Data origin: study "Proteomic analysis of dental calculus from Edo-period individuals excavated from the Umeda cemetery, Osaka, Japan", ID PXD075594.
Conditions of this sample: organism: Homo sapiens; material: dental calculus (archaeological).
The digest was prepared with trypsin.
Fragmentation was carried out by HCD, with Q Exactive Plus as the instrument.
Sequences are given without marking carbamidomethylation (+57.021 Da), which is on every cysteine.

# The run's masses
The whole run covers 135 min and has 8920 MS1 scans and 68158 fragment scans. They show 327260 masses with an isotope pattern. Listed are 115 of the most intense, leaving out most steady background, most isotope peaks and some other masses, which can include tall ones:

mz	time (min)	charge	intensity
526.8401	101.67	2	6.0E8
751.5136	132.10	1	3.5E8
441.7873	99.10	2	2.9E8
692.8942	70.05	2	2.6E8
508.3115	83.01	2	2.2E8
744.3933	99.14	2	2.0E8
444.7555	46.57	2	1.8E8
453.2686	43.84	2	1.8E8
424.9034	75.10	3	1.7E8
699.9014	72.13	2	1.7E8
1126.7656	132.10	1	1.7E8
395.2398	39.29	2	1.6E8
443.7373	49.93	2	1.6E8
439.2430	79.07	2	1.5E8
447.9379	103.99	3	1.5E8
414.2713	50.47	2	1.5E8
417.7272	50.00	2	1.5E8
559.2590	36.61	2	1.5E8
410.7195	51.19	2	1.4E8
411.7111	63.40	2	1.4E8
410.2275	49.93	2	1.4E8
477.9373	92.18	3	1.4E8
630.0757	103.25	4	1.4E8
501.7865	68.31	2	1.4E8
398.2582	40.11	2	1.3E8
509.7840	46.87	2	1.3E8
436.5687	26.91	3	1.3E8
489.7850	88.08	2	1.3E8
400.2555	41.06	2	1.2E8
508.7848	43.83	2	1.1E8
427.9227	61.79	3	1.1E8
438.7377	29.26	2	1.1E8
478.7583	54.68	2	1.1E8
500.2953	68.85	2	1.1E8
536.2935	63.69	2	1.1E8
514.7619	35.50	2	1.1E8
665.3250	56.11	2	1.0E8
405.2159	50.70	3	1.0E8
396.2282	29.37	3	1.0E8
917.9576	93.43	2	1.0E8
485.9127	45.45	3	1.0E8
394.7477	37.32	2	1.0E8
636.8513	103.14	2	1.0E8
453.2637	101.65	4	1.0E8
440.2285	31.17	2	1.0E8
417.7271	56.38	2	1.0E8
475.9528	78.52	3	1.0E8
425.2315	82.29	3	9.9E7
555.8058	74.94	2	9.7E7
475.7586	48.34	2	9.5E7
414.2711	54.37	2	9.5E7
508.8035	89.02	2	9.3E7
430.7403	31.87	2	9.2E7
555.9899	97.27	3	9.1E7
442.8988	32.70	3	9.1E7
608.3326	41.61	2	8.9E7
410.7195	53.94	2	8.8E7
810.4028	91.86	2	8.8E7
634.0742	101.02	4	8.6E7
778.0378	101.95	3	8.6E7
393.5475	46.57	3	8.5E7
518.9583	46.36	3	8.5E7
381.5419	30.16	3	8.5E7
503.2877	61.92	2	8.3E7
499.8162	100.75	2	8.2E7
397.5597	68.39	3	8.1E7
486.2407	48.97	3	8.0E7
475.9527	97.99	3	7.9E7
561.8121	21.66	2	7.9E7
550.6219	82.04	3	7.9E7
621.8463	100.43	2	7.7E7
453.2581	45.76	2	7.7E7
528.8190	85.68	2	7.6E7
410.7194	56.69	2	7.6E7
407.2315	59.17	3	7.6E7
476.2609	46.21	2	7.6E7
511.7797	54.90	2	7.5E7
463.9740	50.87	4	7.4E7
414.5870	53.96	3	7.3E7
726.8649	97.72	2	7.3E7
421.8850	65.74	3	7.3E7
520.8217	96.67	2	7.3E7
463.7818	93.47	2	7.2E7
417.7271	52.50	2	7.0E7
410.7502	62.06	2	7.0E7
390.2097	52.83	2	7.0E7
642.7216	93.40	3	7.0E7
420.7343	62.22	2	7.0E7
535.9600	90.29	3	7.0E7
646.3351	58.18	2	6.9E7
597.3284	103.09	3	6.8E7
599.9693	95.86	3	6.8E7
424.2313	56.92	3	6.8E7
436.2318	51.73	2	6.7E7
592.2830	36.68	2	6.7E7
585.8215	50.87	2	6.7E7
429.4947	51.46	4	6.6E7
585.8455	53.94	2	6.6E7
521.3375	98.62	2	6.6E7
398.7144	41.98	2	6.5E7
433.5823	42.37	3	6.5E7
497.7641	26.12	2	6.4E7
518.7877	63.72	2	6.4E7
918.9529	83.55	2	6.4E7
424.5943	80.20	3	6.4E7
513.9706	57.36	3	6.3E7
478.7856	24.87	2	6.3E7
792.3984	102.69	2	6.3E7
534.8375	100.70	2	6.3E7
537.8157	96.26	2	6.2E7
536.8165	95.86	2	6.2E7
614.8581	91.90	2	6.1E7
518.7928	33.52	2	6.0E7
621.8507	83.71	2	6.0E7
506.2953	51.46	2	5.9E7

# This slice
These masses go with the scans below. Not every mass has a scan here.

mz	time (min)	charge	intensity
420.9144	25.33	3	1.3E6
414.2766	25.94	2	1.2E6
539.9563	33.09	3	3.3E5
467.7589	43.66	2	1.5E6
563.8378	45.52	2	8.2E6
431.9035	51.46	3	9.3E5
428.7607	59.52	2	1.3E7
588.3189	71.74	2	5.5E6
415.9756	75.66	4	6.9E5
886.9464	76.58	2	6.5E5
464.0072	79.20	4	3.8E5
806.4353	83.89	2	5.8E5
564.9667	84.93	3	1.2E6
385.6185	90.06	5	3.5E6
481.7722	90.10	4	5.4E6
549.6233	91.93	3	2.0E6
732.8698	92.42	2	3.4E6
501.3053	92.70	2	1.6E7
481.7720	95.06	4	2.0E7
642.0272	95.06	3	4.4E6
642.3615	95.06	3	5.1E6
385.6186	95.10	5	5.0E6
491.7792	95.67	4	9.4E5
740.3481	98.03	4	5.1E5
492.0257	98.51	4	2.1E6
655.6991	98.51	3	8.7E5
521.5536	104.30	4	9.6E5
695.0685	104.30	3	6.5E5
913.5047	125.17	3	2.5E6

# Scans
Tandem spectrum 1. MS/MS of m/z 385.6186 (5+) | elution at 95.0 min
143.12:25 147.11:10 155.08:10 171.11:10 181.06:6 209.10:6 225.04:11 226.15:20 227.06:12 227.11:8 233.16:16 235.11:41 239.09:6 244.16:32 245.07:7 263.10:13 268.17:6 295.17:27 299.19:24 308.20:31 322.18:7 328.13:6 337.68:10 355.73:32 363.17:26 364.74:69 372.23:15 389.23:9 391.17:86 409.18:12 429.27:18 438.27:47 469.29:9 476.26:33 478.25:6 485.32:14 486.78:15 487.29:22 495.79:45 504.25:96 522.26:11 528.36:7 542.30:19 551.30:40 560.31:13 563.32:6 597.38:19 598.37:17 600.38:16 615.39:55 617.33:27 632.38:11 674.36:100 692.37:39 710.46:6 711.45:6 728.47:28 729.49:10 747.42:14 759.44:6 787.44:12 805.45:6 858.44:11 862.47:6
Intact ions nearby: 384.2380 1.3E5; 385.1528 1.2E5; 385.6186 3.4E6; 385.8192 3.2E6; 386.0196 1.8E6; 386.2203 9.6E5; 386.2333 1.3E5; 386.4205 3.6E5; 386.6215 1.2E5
Identified fragments:
147.11,y1 +K
244.16,y2 +P
528.36,y4 +RK
615.39,y5 +S
308.20,y5++
728.47,y6 +L
364.74,y6++
438.27,y7++ +F
495.79,y8++ +D
560.31,y9++ +E
409.18,b4
522.26,b5 +L
692.37,b7 +LG
805.45,b8 +L
226.15,y2-H2O
597.38,y5-H2O
598.37,y5-NH3
299.19,y5-H2O++
710.46,y6-H2O
355.73,y6-H2O++
429.27,y7-H2O++
486.78,y8-H2O++
551.30,y9-H2O++
391.17,b4-H2O
504.25,b5-H2O
617.33,b6-H2O
674.36,b7-H2O
337.68,b7-H2O++
787.44,b8-H2O
143.12,LG-CO internal
171.11,LG internal
209.10,AH internal
235.11,DF-CO internal
263.10,DF internal
322.18,AHL internal
469.29,SRKP internal
485.32,LSRK internal
Putative peptide: EAAHLLGLEDFLSRKPK - 99%

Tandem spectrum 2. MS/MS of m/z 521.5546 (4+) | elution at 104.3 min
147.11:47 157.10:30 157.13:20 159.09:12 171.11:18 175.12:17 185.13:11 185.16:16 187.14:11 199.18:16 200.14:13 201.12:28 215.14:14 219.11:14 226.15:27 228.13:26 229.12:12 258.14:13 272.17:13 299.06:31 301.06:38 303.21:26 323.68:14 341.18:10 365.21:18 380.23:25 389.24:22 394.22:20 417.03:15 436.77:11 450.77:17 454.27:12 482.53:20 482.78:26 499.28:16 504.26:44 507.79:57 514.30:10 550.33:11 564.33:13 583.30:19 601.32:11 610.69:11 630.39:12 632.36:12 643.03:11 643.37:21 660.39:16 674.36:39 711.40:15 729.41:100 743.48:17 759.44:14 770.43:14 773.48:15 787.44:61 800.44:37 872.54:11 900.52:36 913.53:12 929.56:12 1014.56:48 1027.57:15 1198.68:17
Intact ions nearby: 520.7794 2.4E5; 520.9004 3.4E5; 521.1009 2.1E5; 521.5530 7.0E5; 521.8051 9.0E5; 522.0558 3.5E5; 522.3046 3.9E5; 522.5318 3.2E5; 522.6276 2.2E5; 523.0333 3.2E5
Identified fragments:
147.11,y1 +K
389.24,y3 +LE
504.26,y4 +D
632.36,y5 +K
729.41,y6 +P
365.21,y6++
800.44,y7 +A
913.53,y8 +L
1027.57,y9 +N
610.69,y16+++
643.03,y17+++ +P
482.53,y17++++
157.10,b2 +GV
341.18,b4 +PS
258.14,y2-H2O
711.40,y6-H2O
226.15,a3
454.27,PKDL internal
583.30,PKDLE internal
674.36,PSRLGY internal
482.78,y17++++ isotope
643.37,y17+++ isotope
Putative peptide: GVPSRLGYLLNLAPKDLEK - 99%

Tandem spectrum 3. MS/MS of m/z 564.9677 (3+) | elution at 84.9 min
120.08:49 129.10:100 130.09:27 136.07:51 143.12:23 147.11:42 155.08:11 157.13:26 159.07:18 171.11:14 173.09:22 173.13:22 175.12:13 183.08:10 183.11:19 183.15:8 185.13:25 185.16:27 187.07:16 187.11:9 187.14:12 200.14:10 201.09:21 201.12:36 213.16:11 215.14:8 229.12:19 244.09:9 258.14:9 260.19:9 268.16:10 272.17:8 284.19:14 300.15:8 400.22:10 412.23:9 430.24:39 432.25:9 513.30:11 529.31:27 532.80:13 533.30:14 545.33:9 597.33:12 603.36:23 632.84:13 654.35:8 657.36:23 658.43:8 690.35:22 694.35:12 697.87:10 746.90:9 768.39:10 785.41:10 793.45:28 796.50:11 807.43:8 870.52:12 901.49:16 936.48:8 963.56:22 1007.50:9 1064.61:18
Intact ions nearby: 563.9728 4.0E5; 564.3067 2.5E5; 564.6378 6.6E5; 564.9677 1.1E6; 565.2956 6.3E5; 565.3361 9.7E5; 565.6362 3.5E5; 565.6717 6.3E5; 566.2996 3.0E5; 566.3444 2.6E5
Identified fragments:
147.11,y1 +K
533.30,y4 +RTE
793.45,y6 +FL
963.56,y8 +GI
1064.61,y9 +T
532.80,y9++
632.84,y11++ +AE
690.35,y12++ +D
746.90,y13++ +I
201.09,b2 +EA
129.10,y1-H2O
130.09,y1-NH3
258.14,y2-H2O
183.08,b2-H2O
173.09,a2
300.15,AID internal
120.08,F immonium
Putative peptide: EAIDAETGIFLRTEK - 99%

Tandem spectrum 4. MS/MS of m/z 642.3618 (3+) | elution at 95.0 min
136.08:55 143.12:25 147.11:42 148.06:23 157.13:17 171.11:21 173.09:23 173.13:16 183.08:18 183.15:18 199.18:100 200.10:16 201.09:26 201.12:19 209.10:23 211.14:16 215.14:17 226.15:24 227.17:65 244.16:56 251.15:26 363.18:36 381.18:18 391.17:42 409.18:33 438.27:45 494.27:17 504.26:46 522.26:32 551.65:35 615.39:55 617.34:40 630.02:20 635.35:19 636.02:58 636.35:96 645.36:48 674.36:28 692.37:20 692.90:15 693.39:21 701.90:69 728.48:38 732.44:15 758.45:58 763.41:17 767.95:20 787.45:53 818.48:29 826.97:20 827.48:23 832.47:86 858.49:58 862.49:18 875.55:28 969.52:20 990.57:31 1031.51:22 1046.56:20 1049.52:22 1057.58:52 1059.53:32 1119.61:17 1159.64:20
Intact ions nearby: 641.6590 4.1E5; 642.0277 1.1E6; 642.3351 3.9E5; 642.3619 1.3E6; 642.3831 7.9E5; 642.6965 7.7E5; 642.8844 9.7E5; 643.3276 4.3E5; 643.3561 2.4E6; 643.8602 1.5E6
Identified fragments:
147.11,y1 +K
244.16,y2 +P
615.39,y5 +SRK
728.48,y6 +L
875.55,y7 +F
438.27,y7++
990.57,y8 +D
1119.61,y9 +E
645.36,y11++ +GL
701.90,y12++ +L
758.45,y13++ +L
826.97,y14++ +H
551.65,y14+++
862.49,y15++ +A
201.09,b2 +EA
409.18,b4 +AH
522.26,b5 +L
635.35,b6 +L
692.37,b7 +G
1049.52,b10 +LED
226.15,y2-H2O
692.90,y12-H2O++
693.39,y12-NH3++
183.08,b2-H2O
391.17,b4-H2O
504.26,b5-H2O
617.34,b6-H2O
674.36,b7-H2O
787.45,b8-H2O
1031.51,b10-H2O
173.09,a2
381.18,a4
494.27,a5
636.02,precursor-H2O+++
636.35,precursor-NH3+++
143.12,LG-CO internal
171.11,LG internal
173.13,LS-CO internal
199.18,LL-CO internal
201.12,LS internal
209.10,AH internal
227.17,LL internal
251.15,HL internal
827.48,y14++ isotope
Putative peptide: EAAHLLGLEDFLSRKPK via the M+1 peak - 99%

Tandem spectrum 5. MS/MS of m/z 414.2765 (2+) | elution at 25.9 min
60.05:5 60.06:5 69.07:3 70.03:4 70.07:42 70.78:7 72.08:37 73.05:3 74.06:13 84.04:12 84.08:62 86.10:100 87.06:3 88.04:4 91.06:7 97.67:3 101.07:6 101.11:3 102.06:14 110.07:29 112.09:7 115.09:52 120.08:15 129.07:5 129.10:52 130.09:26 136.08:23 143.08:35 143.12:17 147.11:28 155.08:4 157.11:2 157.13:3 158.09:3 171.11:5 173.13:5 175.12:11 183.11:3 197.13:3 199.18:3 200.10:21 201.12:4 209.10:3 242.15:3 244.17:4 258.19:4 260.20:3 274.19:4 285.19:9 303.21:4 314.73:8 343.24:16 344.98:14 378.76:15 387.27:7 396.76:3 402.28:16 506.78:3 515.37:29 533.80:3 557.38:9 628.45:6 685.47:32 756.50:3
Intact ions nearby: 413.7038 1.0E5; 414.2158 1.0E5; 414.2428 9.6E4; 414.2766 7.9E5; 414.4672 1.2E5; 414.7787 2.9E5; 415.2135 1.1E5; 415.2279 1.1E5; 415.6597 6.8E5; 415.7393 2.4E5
Identified fragments:
147.11,y1 +K
303.21,y2 +R
402.28,y3 +V
515.37,y4 +L
258.19,y4++
628.45,y5 +L
314.73,y5++
685.47,y6 +G
343.24,y6++
756.50,y7 +A
378.76,y7++
143.08,b2 +AA
200.10,b3 +G
129.10,y1-H2O
130.09,y1-NH3
115.09,a2
101.07,AG-CO internal
129.07,AG internal
143.12,GL-CO internal
171.11,GL internal
242.15,AGL internal
72.08,V immonium
84.08,K-NH3 immonium
86.10,L/I immonium
101.11,K immonium
112.09,R-NH3 immonium
Putative peptide: AAGLLVRK - 99%

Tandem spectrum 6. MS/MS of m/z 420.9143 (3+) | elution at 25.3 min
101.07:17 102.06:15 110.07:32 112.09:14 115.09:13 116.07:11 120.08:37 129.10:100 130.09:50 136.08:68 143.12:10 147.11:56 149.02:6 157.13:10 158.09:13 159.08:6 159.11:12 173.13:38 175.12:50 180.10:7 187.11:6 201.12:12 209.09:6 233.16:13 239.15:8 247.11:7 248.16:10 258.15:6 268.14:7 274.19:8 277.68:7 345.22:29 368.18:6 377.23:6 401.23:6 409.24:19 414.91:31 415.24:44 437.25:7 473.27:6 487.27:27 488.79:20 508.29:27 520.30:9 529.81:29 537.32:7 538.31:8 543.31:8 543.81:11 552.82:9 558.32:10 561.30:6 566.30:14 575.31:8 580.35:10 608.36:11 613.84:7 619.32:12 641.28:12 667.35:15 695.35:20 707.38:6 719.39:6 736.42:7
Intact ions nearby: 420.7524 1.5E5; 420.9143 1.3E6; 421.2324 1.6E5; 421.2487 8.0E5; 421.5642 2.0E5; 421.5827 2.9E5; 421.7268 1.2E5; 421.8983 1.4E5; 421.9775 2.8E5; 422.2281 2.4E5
Identified fragments:
175.12,y1 +R
345.22,y3 +GI
508.29,y4 +Y
707.38,y6 +AQ
488.79,y8++ +LR
277.68,b4++
377.23,b6++ +AQ
487.27,b8++ +YG
543.81,b9++ +I
158.09,y1-NH3
619.32,y5-NH3
558.32,y9-NH3++
268.14,b2-NH3
537.32,b4-NH3
608.36,b5-NH3
736.42,b6-NH3
101.07,a1
414.91,precursor-H2O+++
415.24,precursor-NH3+++
112.09,R-NH3 immonium
136.08,Y immonium
Putative peptide: QRLRAQYGIR - 99%

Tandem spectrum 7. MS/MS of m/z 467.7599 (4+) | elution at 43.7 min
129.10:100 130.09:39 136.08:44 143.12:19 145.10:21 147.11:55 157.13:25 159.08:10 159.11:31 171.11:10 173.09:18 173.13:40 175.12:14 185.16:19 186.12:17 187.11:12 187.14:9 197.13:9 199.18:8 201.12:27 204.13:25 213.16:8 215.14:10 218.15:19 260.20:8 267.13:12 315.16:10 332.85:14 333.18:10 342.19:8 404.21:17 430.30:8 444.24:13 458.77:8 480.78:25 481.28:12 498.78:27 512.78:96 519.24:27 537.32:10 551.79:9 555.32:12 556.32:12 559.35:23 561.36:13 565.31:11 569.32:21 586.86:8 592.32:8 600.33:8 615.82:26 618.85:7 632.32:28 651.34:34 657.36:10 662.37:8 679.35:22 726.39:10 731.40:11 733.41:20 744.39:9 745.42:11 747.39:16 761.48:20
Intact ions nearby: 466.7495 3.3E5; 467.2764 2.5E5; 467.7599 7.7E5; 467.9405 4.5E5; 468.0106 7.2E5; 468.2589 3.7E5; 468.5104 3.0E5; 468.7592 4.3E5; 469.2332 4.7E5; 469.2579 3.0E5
Identified fragments:
147.11,y1 +K
204.13,y2 +G
404.21,y4 +AE
519.24,y5 +D
632.32,y6 +L
444.24,b7++
512.78,b8++ +H
342.19,b8+++
569.32,b9++ +L
618.85,b10++ +V
129.10,y1-H2O
130.09,y1-NH3
186.12,y2-H2O
187.11,y2-NH3
315.16,y3-H2O
537.32,b4-NH3
Putative peptide: RLRQM[Oxidation]VSHLVLDAEGK - 98%

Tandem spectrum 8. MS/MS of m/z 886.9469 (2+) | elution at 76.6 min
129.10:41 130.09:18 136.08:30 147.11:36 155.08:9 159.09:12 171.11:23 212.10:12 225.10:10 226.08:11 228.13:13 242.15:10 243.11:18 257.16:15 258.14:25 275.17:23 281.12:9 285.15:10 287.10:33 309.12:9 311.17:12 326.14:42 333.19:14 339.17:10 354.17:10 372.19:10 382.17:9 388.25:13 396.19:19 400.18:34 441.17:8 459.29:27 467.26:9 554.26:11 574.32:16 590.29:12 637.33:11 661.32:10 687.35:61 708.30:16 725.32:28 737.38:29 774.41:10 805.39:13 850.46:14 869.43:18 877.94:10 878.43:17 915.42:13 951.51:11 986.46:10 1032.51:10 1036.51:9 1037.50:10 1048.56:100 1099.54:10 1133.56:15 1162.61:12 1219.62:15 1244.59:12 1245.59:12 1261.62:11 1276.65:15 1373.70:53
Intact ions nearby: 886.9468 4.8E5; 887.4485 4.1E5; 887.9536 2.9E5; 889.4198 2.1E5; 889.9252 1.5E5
Identified fragments:
147.11,y1 +K
275.17,y2 +Q
388.25,y3 +I
459.29,y4 +A
574.32,y5 +D
737.38,y6 +Y
850.46,y7 +L
951.51,y8 +T
1048.56,y9 +P
1162.61,y10 +N
1219.62,y11 +G
1276.65,y12 +G
1373.70,y13 +P
687.35,y13++
171.11,b2 +LG
228.13,b3 +G
285.15,b4 +G
400.18,b5 +D
554.26,b7 +PG
725.32,b9 +GN
1036.51,b12 +PTL
129.10,y1-H2O
130.09,y1-NH3
257.16,y2-H2O
258.14,y2-NH3
382.17,b5-H2O
708.30,b9-NH3
372.19,a5
877.94,precursor-H2O++
878.43,precursor-NH3++
155.08,PG internal
212.10,NP internal
242.15,IQ internal
287.10,GGGD internal
326.14,PGGN internal
136.08,Y immonium
1037.50,b12 isotope
Putative peptide: LGGGDPGGNPTLYDAIQK - 99%

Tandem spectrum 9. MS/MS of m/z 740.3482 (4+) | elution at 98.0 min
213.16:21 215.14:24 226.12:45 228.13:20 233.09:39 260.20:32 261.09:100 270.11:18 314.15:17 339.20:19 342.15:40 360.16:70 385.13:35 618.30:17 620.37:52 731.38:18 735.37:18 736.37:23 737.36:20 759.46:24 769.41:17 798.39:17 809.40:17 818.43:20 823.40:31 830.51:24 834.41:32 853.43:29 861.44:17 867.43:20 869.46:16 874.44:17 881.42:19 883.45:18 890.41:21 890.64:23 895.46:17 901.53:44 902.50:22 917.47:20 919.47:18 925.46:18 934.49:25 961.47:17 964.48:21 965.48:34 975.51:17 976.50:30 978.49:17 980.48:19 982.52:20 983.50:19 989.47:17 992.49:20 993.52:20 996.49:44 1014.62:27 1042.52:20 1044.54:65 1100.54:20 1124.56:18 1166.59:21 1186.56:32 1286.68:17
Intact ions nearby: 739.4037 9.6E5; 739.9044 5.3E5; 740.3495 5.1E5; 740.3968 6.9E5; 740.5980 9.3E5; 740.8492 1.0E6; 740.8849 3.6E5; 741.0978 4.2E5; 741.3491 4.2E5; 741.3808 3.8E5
Identified fragments:
260.20,y2 +LK
1044.54,y9
1286.68,y11 +NK
934.49,y16++
1042.52,y18++ +TD
823.40,y22+++
261.09,b2 +EM
360.16,b3 +V
342.15,b3-H2O
233.09,a2
270.11,PGD internal
385.13,PGDN[Deamidated] internal
Putative peptide: EMVMPGDN[Deamidated]TDMTVHLNKPIAMEENLK - 35%; or EMVMPGDNTDMTVHLN[Deamidated]KPIAMEENLK - 35%
These differ only in where the modification sits.

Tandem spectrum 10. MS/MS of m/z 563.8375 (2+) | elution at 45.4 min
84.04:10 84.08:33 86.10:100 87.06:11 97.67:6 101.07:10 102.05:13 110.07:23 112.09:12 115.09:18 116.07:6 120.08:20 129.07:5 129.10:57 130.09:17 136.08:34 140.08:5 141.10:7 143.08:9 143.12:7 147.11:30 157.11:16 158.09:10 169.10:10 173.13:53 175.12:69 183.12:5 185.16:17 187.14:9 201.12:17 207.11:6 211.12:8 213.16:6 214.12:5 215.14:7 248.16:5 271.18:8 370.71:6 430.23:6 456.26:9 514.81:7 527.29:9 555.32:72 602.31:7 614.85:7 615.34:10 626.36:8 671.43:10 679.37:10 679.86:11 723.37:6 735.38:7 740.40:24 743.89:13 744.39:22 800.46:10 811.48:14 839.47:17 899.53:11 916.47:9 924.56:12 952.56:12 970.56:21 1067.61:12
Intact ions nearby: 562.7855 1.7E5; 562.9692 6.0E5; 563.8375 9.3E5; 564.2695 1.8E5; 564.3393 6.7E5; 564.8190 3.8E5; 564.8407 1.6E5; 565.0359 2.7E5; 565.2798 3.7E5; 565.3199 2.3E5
Identified fragments:
175.12,y1 +R
671.43,y6
800.46,y7 +E
899.53,y8 +V
970.56,y9 +A
456.26,b4
527.29,b5 +A
626.36,b6 +V
740.40,b7 +N
370.71,b7++
839.47,b8 +V
952.56,b9 +L
157.11,y1-H2O
158.09,y1-NH3
271.18,y2-NH3
211.12,b2-NH3
723.37,b7-NH3
811.48,a8
924.56,a9
555.32,precursor-NH3++
84.04,E-H2O immonium
86.10,L/I immonium
87.06,N immonium
102.05,E immonium
112.09,R-NH3 immonium
Putative peptide: RAVEAVNVLR - 99%

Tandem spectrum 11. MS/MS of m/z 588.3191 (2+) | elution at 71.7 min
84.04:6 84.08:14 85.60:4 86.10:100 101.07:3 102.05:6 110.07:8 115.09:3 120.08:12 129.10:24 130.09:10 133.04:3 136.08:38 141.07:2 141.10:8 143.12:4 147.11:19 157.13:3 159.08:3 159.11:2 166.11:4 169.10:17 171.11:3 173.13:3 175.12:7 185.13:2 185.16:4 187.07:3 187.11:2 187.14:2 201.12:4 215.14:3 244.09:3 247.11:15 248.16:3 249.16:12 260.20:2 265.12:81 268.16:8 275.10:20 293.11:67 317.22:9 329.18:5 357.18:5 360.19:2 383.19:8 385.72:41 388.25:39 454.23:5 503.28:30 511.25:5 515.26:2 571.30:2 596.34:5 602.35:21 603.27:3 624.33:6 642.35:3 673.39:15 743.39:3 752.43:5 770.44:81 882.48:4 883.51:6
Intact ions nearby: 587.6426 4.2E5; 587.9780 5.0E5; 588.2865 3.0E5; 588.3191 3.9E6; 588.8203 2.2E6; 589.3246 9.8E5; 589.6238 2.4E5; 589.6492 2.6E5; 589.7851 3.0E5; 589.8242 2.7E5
Identified fragments:
147.11,y1 +K
260.20,y2 +I
317.22,y3 +G
388.25,y4 +A
503.28,y5 +D
602.35,y6 +V
673.39,y7 +A
770.44,y8 +P
385.72,y8++
883.51,y9 +I
293.11,b2 +EY
129.10,y1-H2O
130.09,y1-NH3
752.43,y8-H2O
275.10,b2-H2O
102.05,a1
265.12,a2
141.10,PA-CO internal
143.12,AV-CO internal
159.08,DA-CO internal
169.10,PA internal
171.11,AV internal
187.07,DA internal
244.09,DAG internal
268.16,PAV internal
357.18,AVDA internal
383.19,PAVD internal
454.23,PAVDA internal
511.25,PAVDAG internal
84.04,E-H2O immonium
84.08,K-NH3 immonium
86.10,L/I immonium
136.08,Y immonium
Putative peptide: EYIPAVDAGIK - 99%

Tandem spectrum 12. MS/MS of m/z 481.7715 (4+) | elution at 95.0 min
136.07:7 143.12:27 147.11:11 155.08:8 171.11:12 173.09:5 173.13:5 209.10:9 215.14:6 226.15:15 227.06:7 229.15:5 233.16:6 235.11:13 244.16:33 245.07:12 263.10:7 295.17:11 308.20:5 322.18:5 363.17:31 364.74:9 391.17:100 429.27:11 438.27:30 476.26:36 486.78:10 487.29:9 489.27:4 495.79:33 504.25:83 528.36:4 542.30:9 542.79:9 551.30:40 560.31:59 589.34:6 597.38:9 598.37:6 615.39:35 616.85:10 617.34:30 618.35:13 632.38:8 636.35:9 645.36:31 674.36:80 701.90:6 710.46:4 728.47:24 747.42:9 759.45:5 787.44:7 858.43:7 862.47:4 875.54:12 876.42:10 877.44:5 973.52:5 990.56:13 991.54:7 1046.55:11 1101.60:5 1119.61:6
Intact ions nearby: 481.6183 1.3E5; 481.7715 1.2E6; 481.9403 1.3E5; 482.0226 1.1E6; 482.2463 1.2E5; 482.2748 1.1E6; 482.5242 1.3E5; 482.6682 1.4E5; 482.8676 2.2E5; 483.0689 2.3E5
The same neutral mass as scan 1, in a different charge state and at about the same time. Shared peaks include that scan's y4, y5, y5++, y6, y6++, y7++, y8++ and y9++.
Identified fragments:
147.11,y1 +K
244.16,y2 +P
528.36,y4 +RK
615.39,y5 +S
308.20,y5++
728.47,y6 +L
364.74,y6++
875.54,y7 +F
438.27,y7++
990.56,y8 +D
495.79,y8++
1119.61,y9 +E
560.31,y9++
616.85,y10++ +L
645.36,y11++ +G
701.90,y12++ +L
226.15,y2-H2O
597.38,y5-H2O
710.46,y6-H2O
429.27,y7-H2O++
486.78,y8-H2O++
1101.60,y9-H2O
551.30,y9-H2O++
636.35,y11-H2O++
391.17,b4-H2O
504.25,b5-H2O
617.34,b6-H2O
674.36,b7-H2O
787.44,b8-H2O
173.09,a2
143.12,LG-CO internal
171.11,LG internal
209.10,AH internal
227.06,ED-H2O internal
235.11,DF-CO internal
245.07,ED internal
263.10,DF internal
322.18,AHL internal
Putative peptide: EAAHLLGLEDFLSRKPK - 99%

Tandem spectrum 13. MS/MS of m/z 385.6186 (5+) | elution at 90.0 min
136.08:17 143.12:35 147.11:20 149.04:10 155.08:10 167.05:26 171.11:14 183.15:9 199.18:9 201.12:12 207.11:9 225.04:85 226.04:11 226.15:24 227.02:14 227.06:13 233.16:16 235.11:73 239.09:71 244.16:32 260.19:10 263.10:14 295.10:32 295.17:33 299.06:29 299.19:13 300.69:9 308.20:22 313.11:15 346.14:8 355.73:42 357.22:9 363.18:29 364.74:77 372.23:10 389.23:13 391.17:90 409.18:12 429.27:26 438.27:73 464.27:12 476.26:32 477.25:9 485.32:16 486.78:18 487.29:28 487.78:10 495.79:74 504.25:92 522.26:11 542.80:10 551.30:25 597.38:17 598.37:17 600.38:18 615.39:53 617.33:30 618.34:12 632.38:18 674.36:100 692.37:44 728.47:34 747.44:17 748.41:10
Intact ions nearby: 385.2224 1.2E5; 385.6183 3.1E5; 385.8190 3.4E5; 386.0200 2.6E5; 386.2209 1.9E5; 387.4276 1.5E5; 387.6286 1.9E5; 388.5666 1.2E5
Same precursor as scan 1, but 5 min earlier. Recurring here: that scan's y1, y2, y5, y5++, y6, y6++, y7++ and y8++.
Identified fragments:
147.11,y1 +K
244.16,y2 +P
615.39,y5 +SRK
308.20,y5++
728.47,y6 +L
364.74,y6++
438.27,y7++ +F
495.79,y8++ +D
409.18,b4
522.26,b5 +L
692.37,b7 +LG
226.15,y2-H2O
597.38,y5-H2O
598.37,y5-NH3
299.19,y5-H2O++
355.73,y6-H2O++
429.27,y7-H2O++
486.78,y8-H2O++
551.30,y9-H2O++
391.17,b4-H2O
504.25,b5-H2O
617.33,b6-H2O
674.36,b7-H2O
143.12,LG-CO internal
171.11,LG internal
201.12,LS internal
235.11,DF-CO internal
263.10,DF internal
357.22,LSR internal
372.23,SRK internal
485.32,LSRK internal
Putative peptide: EAAHLLGLEDFLSRKPK - 99%

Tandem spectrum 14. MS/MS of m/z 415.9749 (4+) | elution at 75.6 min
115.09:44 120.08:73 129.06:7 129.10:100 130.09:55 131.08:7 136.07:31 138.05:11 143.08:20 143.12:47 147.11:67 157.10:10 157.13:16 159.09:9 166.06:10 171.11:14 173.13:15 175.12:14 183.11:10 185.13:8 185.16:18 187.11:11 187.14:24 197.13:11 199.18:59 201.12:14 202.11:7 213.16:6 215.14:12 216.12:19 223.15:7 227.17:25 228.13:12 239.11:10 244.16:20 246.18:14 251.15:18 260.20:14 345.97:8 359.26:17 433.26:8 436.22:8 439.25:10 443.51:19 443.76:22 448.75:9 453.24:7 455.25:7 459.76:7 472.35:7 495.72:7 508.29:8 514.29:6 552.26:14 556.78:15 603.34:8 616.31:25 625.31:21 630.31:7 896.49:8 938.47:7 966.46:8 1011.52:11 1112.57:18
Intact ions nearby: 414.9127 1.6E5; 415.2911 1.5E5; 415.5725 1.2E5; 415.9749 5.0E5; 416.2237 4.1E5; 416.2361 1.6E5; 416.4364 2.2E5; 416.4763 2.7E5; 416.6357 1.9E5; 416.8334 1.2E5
Identified fragments:
147.11,y1 +K
260.20,y2 +I
896.49,y7
448.75,y7++
1011.52,y8 +D
1112.57,y9 +T
556.78,y9++
625.31,y10++ +H
143.08,b2 +AA
129.10,y1-H2O
130.09,y1-NH3
616.31,y10-H2O++
115.09,a2
228.13,AGV internal
120.08,F immonium
Putative peptide: AAGVIHTDFE[Methyl]QAFIK - 55%; or AAGVIHTD[Methyl]FEQAFIK - 10%
These differ only in where the modification sits.

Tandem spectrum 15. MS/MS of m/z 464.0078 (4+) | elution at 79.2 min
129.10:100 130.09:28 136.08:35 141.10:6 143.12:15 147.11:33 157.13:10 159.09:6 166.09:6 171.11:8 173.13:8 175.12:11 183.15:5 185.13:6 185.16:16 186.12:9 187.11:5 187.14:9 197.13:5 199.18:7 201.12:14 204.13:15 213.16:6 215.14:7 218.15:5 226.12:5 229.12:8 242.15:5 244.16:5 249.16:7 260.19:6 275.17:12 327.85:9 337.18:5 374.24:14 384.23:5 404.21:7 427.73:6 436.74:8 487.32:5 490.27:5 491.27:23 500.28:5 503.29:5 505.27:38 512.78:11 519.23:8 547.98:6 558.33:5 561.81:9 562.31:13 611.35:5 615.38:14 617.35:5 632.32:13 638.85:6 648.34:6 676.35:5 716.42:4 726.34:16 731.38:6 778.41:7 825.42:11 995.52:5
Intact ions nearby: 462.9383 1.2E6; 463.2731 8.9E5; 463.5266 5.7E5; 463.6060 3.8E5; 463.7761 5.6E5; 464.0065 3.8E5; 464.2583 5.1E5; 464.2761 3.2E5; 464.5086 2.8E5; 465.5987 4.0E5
Against scan 7, the neutral mass is about 15.01 Da lighter. Recurring here: scan 7's y1, y2, y4, y5 and y6. Shifted by that mass, divided by the ion's charge: scan 7's b7++ to 436.74, b8++ to 505.27, b8+++ to 337.18, b9++ to 561.81, b10++ to 611.35.
Identified fragments:
147.11,y1 +K
204.13,y2 +G
404.21,y4 +AE
519.23,y5 +D
632.32,y6 +L
731.38,y7 +V
491.27,y9++ +HL
327.85,y9+++
436.74,b7++
505.27,b8++ +H
337.18,b8+++
561.81,b9++ +L
611.35,b10++ +V
129.10,y1-H2O
130.09,y1-NH3
186.12,y2-H2O
187.11,y2-NH3
427.73,b7-H2O++
562.31,b9++ isotope
Putative peptide: RLRQ[Deamidated]MVSHLVLDAEGK - 90%

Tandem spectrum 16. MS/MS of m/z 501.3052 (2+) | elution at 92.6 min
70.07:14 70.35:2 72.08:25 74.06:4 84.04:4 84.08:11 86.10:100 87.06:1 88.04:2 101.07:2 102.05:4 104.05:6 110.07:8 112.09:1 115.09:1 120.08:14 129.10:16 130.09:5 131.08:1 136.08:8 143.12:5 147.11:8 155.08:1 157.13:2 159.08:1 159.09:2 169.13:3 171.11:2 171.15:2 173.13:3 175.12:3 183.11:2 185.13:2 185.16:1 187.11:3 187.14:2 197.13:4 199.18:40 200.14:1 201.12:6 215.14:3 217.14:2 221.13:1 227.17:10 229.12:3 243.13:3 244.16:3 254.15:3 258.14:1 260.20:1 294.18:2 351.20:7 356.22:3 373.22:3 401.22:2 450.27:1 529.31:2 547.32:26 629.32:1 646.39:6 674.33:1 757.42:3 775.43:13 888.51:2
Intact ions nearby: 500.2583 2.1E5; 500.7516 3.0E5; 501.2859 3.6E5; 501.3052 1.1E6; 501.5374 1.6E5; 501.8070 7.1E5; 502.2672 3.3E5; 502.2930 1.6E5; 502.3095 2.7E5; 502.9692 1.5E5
Identified fragments:
147.11,y1 +K
294.18,y2 +F
351.20,y3 +G
450.27,y4 +V
547.32,y5 +P
646.39,y6 +V
775.43,y7 +E
888.51,y8 +I
227.17,b2 +LI
356.22,b3 +E
129.10,y1-H2O
130.09,y1-NH3
757.42,y7-H2O
199.18,a2
169.13,VP-CO internal
197.13,VP internal
201.12,EV-CO internal
215.14,IE-CO internal
229.12,EV internal
243.13,IE internal
254.15,PVG internal
401.22,PVGF internal
70.07,P immonium
72.08,V immonium
84.04,E-H2O immonium
84.08,K-NH3 immonium
86.10,L/I immonium
102.05,E immonium
120.08,F immonium
Putative peptide: LIEVPVGFK - 99%

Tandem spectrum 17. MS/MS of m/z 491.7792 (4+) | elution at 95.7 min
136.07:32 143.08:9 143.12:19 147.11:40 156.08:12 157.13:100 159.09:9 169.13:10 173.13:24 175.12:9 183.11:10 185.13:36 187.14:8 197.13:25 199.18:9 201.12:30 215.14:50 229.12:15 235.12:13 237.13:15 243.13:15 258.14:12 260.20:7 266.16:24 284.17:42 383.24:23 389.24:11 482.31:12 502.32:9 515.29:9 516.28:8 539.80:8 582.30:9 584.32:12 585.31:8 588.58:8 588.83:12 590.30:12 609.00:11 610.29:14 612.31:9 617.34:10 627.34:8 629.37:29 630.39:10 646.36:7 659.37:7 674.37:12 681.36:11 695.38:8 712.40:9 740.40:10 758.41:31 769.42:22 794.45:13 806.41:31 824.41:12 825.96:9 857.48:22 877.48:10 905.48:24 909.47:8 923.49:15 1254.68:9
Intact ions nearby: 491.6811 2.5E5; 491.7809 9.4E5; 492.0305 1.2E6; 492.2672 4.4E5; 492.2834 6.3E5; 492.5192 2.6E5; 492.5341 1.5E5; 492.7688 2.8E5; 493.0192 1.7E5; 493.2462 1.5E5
Identified fragments:
147.11,y1 +K
284.17,y2 +H
383.24,y3 +V
482.31,y4 +V
629.37,y5 +F
758.41,y6 +E
857.48,y7 +V
712.40,y12++
769.42,y13++ +N
825.96,y14++ +I
185.13,b2 +AL
909.47,b8
266.16,y2-H2O
740.40,y6-H2O
157.13,a2
Putative peptide: ALEINDRPVVVEFVVHK - 99%

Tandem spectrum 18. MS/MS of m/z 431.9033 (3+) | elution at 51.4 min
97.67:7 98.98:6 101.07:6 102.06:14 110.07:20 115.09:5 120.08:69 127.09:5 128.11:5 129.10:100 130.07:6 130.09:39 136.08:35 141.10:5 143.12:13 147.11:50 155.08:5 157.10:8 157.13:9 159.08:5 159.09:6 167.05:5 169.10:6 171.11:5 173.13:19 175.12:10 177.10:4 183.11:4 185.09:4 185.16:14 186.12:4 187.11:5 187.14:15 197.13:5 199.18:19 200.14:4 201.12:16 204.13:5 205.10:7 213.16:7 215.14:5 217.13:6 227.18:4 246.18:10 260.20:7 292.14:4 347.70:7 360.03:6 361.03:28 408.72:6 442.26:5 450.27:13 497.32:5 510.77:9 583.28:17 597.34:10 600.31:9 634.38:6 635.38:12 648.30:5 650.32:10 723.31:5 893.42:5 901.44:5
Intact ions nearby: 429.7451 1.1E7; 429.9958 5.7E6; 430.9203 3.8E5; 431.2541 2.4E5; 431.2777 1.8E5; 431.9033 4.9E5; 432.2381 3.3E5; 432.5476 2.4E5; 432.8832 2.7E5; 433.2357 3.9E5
Identified fragments:
147.11,y1 +K
246.18,y2 +V
197.13,y3++ +F
450.27,y4 +G
597.34,y5 +F
347.70,y6++ +P
600.31,b5
901.44,b8 +PFG
129.10,y1-H2O
130.09,y1-NH3
583.28,b5-NH3
292.14,b5-NH3++
102.06,E immonium
120.08,F immonium
Putative peptide: KREEGPFGFVK - 99%

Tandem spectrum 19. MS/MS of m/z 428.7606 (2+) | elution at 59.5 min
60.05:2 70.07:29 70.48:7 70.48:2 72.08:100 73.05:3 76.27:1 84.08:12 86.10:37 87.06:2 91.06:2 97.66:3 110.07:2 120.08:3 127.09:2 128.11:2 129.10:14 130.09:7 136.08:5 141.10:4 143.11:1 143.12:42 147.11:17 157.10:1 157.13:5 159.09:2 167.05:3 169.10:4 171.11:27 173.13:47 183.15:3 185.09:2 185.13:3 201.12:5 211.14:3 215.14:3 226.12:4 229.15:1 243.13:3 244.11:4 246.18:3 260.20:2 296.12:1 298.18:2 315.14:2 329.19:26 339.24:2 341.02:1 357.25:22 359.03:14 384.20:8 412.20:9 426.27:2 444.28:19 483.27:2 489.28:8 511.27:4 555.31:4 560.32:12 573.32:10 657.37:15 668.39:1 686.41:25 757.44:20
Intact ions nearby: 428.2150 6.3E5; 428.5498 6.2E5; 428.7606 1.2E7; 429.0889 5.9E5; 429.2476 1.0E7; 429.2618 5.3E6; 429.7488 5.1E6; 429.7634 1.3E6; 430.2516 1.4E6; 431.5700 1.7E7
Identified fragments:
147.11,y1 +K
260.20,y2 +L
357.25,y3 +P
444.28,y4 +S
573.32,y5 +E
686.41,y6 +L
757.44,y7 +A
171.11,b2 +VA
129.10,y1-H2O
130.09,y1-NH3
339.24,y3-H2O
426.27,y4-H2O
555.31,y5-H2O
668.39,y6-H2O
143.12,a2
157.10,SP-CO internal
157.13,AL-CO internal
183.15,PL-CO internal
185.09,SP internal
185.13,AL internal
211.14,PL internal
215.14,LE-CO internal
243.13,LE internal
298.18,SPL internal
60.05,S immonium
70.07,P immonium
72.08,V immonium
84.08,K-NH3 immonium
86.10,L/I immonium
Putative peptide: VALESPLK - 99%

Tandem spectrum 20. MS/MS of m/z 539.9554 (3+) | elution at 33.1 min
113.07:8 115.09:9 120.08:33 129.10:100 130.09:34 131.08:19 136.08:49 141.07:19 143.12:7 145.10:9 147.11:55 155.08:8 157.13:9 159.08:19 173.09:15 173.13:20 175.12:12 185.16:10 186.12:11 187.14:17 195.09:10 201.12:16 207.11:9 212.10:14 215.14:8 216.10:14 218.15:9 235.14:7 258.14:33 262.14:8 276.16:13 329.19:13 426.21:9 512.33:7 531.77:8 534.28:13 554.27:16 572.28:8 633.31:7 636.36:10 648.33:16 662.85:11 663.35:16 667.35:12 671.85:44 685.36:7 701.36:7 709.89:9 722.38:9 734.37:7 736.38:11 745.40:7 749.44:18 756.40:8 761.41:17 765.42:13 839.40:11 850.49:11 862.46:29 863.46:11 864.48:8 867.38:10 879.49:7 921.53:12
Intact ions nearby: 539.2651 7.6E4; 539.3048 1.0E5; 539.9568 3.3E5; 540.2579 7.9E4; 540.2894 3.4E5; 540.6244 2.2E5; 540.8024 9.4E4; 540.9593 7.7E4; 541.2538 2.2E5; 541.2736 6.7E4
Identified fragments:
147.11,y1 +K
276.16,y2 +E
648.33,y5 +TRD
761.41,y6 +L
862.46,y7 +T
572.28,b5
685.36,b6 +L
756.40,b7 +A
671.85,b12++
736.38,b13++ +E
129.10,y1-H2O
130.09,y1-NH3
258.14,y2-H2O
426.21,b4-H2O
554.27,b5-H2O
667.35,b6-H2O
662.85,b12-H2O++
663.35,b12-NH3++
173.09,a2
534.28,precursor-NH3+++
Putative peptide: EASRQLATLTRDEK - 99%

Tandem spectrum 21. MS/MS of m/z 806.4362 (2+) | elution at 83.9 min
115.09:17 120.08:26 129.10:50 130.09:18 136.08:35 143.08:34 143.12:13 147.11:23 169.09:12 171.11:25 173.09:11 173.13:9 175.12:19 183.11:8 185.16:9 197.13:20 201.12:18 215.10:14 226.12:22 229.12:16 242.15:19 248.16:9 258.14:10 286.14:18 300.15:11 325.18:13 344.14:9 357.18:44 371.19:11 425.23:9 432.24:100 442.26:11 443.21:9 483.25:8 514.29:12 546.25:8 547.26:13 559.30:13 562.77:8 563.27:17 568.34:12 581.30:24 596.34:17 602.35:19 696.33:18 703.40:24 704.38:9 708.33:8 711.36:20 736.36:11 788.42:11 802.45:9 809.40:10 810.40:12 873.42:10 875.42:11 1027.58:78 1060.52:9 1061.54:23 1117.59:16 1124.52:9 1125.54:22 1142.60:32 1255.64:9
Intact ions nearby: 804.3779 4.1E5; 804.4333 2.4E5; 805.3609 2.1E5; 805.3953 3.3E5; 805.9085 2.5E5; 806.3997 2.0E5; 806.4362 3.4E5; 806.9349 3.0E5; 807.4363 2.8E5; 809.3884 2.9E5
Identified fragments:
147.11,y1 +K
248.16,y2 +T
432.24,y4 +PS
602.35,y6 +GI
703.40,y7 +T
1027.58,y10 +PQV
514.29,y10++
1142.60,y11 +D
143.08,b2 +AA
242.15,b3 +V
357.18,b4 +D
810.40,b8
129.10,y1-H2O
130.09,y1-NH3
115.09,a2
258.14,VTG internal
286.14,AVD internal
325.18,PQV internal
344.14,DID internal
443.21,VDID internal
483.25,PQVTG internal
596.34,PQVTGI internal
Putative peptide: AAVDIDPQVTGIPSTK - 99%

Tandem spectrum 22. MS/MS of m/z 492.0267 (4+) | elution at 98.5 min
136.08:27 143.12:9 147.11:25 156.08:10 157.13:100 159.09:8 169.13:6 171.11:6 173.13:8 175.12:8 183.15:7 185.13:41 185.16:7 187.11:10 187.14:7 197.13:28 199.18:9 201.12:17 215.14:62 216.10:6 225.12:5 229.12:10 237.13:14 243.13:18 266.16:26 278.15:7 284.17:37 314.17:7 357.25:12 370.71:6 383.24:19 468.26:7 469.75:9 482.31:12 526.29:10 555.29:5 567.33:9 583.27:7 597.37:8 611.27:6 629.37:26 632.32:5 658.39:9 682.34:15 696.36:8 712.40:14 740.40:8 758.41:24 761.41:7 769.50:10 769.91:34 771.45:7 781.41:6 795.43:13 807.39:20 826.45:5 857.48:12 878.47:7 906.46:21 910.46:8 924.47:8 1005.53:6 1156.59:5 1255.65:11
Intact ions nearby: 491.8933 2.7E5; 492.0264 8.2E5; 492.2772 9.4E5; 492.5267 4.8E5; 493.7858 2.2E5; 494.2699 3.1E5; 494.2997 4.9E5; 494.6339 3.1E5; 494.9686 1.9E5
Compared with scan 17, the neutral mass is about 0.99 Da heavier. Recurring here: that scan's y1, y2, y3, y4, y5, y6, y7 and y12++. Moved by the same mass, divided by the ion's charge: scan 17's b8 to 910.46, y13++ to 769.91, y14++ to 826.45.
Identified fragments:
147.11,y1 +K
284.17,y2 +H
383.24,y3 +V
482.31,y4 +V
629.37,y5 +F
758.41,y6 +E
857.48,y7 +V
712.40,y12++
769.91,y13++ +N[Deamidated]
826.45,y14++ +I
185.13,b2 +AL
314.17,b3 +E
910.46,b8
266.16,y2-H2O
740.40,y6-H2O
370.71,y6-H2O++
157.13,a2
169.13,PV-CO internal
197.13,PV internal
201.12,IN[Deamidated]-CO internal
215.14,LE-CO internal
225.12,LE-H2O internal
229.12,IN[Deamidated] internal
237.13,VH internal
243.13,LE internal
468.26,DRPV internal
Putative peptide: ALEIN[Deamidated]DRPVVVEFVVHK - 98%

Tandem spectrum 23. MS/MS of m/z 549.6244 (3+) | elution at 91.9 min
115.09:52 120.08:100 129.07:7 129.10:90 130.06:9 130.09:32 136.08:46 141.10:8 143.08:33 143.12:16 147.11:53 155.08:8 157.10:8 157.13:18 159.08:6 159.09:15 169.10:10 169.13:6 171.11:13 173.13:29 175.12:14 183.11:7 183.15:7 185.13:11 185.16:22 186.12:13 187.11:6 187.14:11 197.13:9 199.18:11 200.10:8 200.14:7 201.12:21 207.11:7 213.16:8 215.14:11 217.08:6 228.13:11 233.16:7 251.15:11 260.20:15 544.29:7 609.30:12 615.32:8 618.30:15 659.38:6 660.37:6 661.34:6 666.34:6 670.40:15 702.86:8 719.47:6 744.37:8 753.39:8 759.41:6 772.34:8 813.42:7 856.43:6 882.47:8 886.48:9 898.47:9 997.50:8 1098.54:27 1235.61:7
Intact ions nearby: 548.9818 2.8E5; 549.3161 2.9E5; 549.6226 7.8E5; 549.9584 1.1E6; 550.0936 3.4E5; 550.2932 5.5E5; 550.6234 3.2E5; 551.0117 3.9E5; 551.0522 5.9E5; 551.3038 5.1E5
Identified fragments:
147.11,y1 +K
260.20,y2 +I
882.47,y7
997.50,y8 +D
1098.54,y9 +T
1235.61,y10 +H
618.30,y10++
143.08,b2 +AA
200.10,b3 +G
129.10,y1-H2O
130.09,y1-NH3
609.30,y10-H2O++
744.37,y13-NH3++
115.09,a2
228.13,AGV internal
120.08,F immonium
Putative peptide: AAGVIHTDFEQAFIK - 99%

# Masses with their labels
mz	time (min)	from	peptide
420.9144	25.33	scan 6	QRLRAQYGIR
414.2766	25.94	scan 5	AAGLLVRK
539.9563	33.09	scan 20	EASRQLATLTRDEK
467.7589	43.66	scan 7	RLRQM[Oxidation]VSHLVLDAEGK
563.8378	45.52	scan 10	RAVEAVNVLR
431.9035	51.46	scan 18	KREEGPFGFVK
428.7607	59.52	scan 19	VALESPLK
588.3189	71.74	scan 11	EYIPAVDAGIK
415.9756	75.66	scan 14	AAGVIHTDFE[Methyl]QAFIK (uncertain)
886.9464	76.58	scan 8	LGGGDPGGNPTLYDAIQK
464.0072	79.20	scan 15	RLRQ[Deamidated]MVSHLVLDAEGK
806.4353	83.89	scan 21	AAVDIDPQVTGIPSTK
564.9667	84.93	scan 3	EAIDAETGIFLRTEK
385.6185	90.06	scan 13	EAAHLLGLEDFLSRKPK
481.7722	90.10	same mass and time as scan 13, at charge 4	EAAHLLGLEDFLSRKPK
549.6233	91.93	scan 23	AAGVIHTDFEQAFIK
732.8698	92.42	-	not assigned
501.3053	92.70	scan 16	LIEVPVGFK
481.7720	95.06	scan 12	EAAHLLGLEDFLSRKPK
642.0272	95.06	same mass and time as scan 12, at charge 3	EAAHLLGLEDFLSRKPK
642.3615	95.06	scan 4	EAAHLLGLEDFLSRKPK via the M+1 peak
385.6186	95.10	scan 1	EAAHLLGLEDFLSRKPK
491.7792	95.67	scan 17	ALEINDRPVVVEFVVHK
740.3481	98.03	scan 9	EMVMPGDN[Deamidated]TDMTVHLNKPIAMEENLK (only a guess)
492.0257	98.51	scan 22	ALEIN[Deamidated]DRPVVVEFVVHK
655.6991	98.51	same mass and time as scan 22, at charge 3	ALEIN[Deamidated]DRPVVVEFVVHK
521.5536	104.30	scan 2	GVPSRLGYLLNLAPKDLEK
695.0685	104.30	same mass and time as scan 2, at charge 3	GVPSRLGYLLNLAPKDLEK
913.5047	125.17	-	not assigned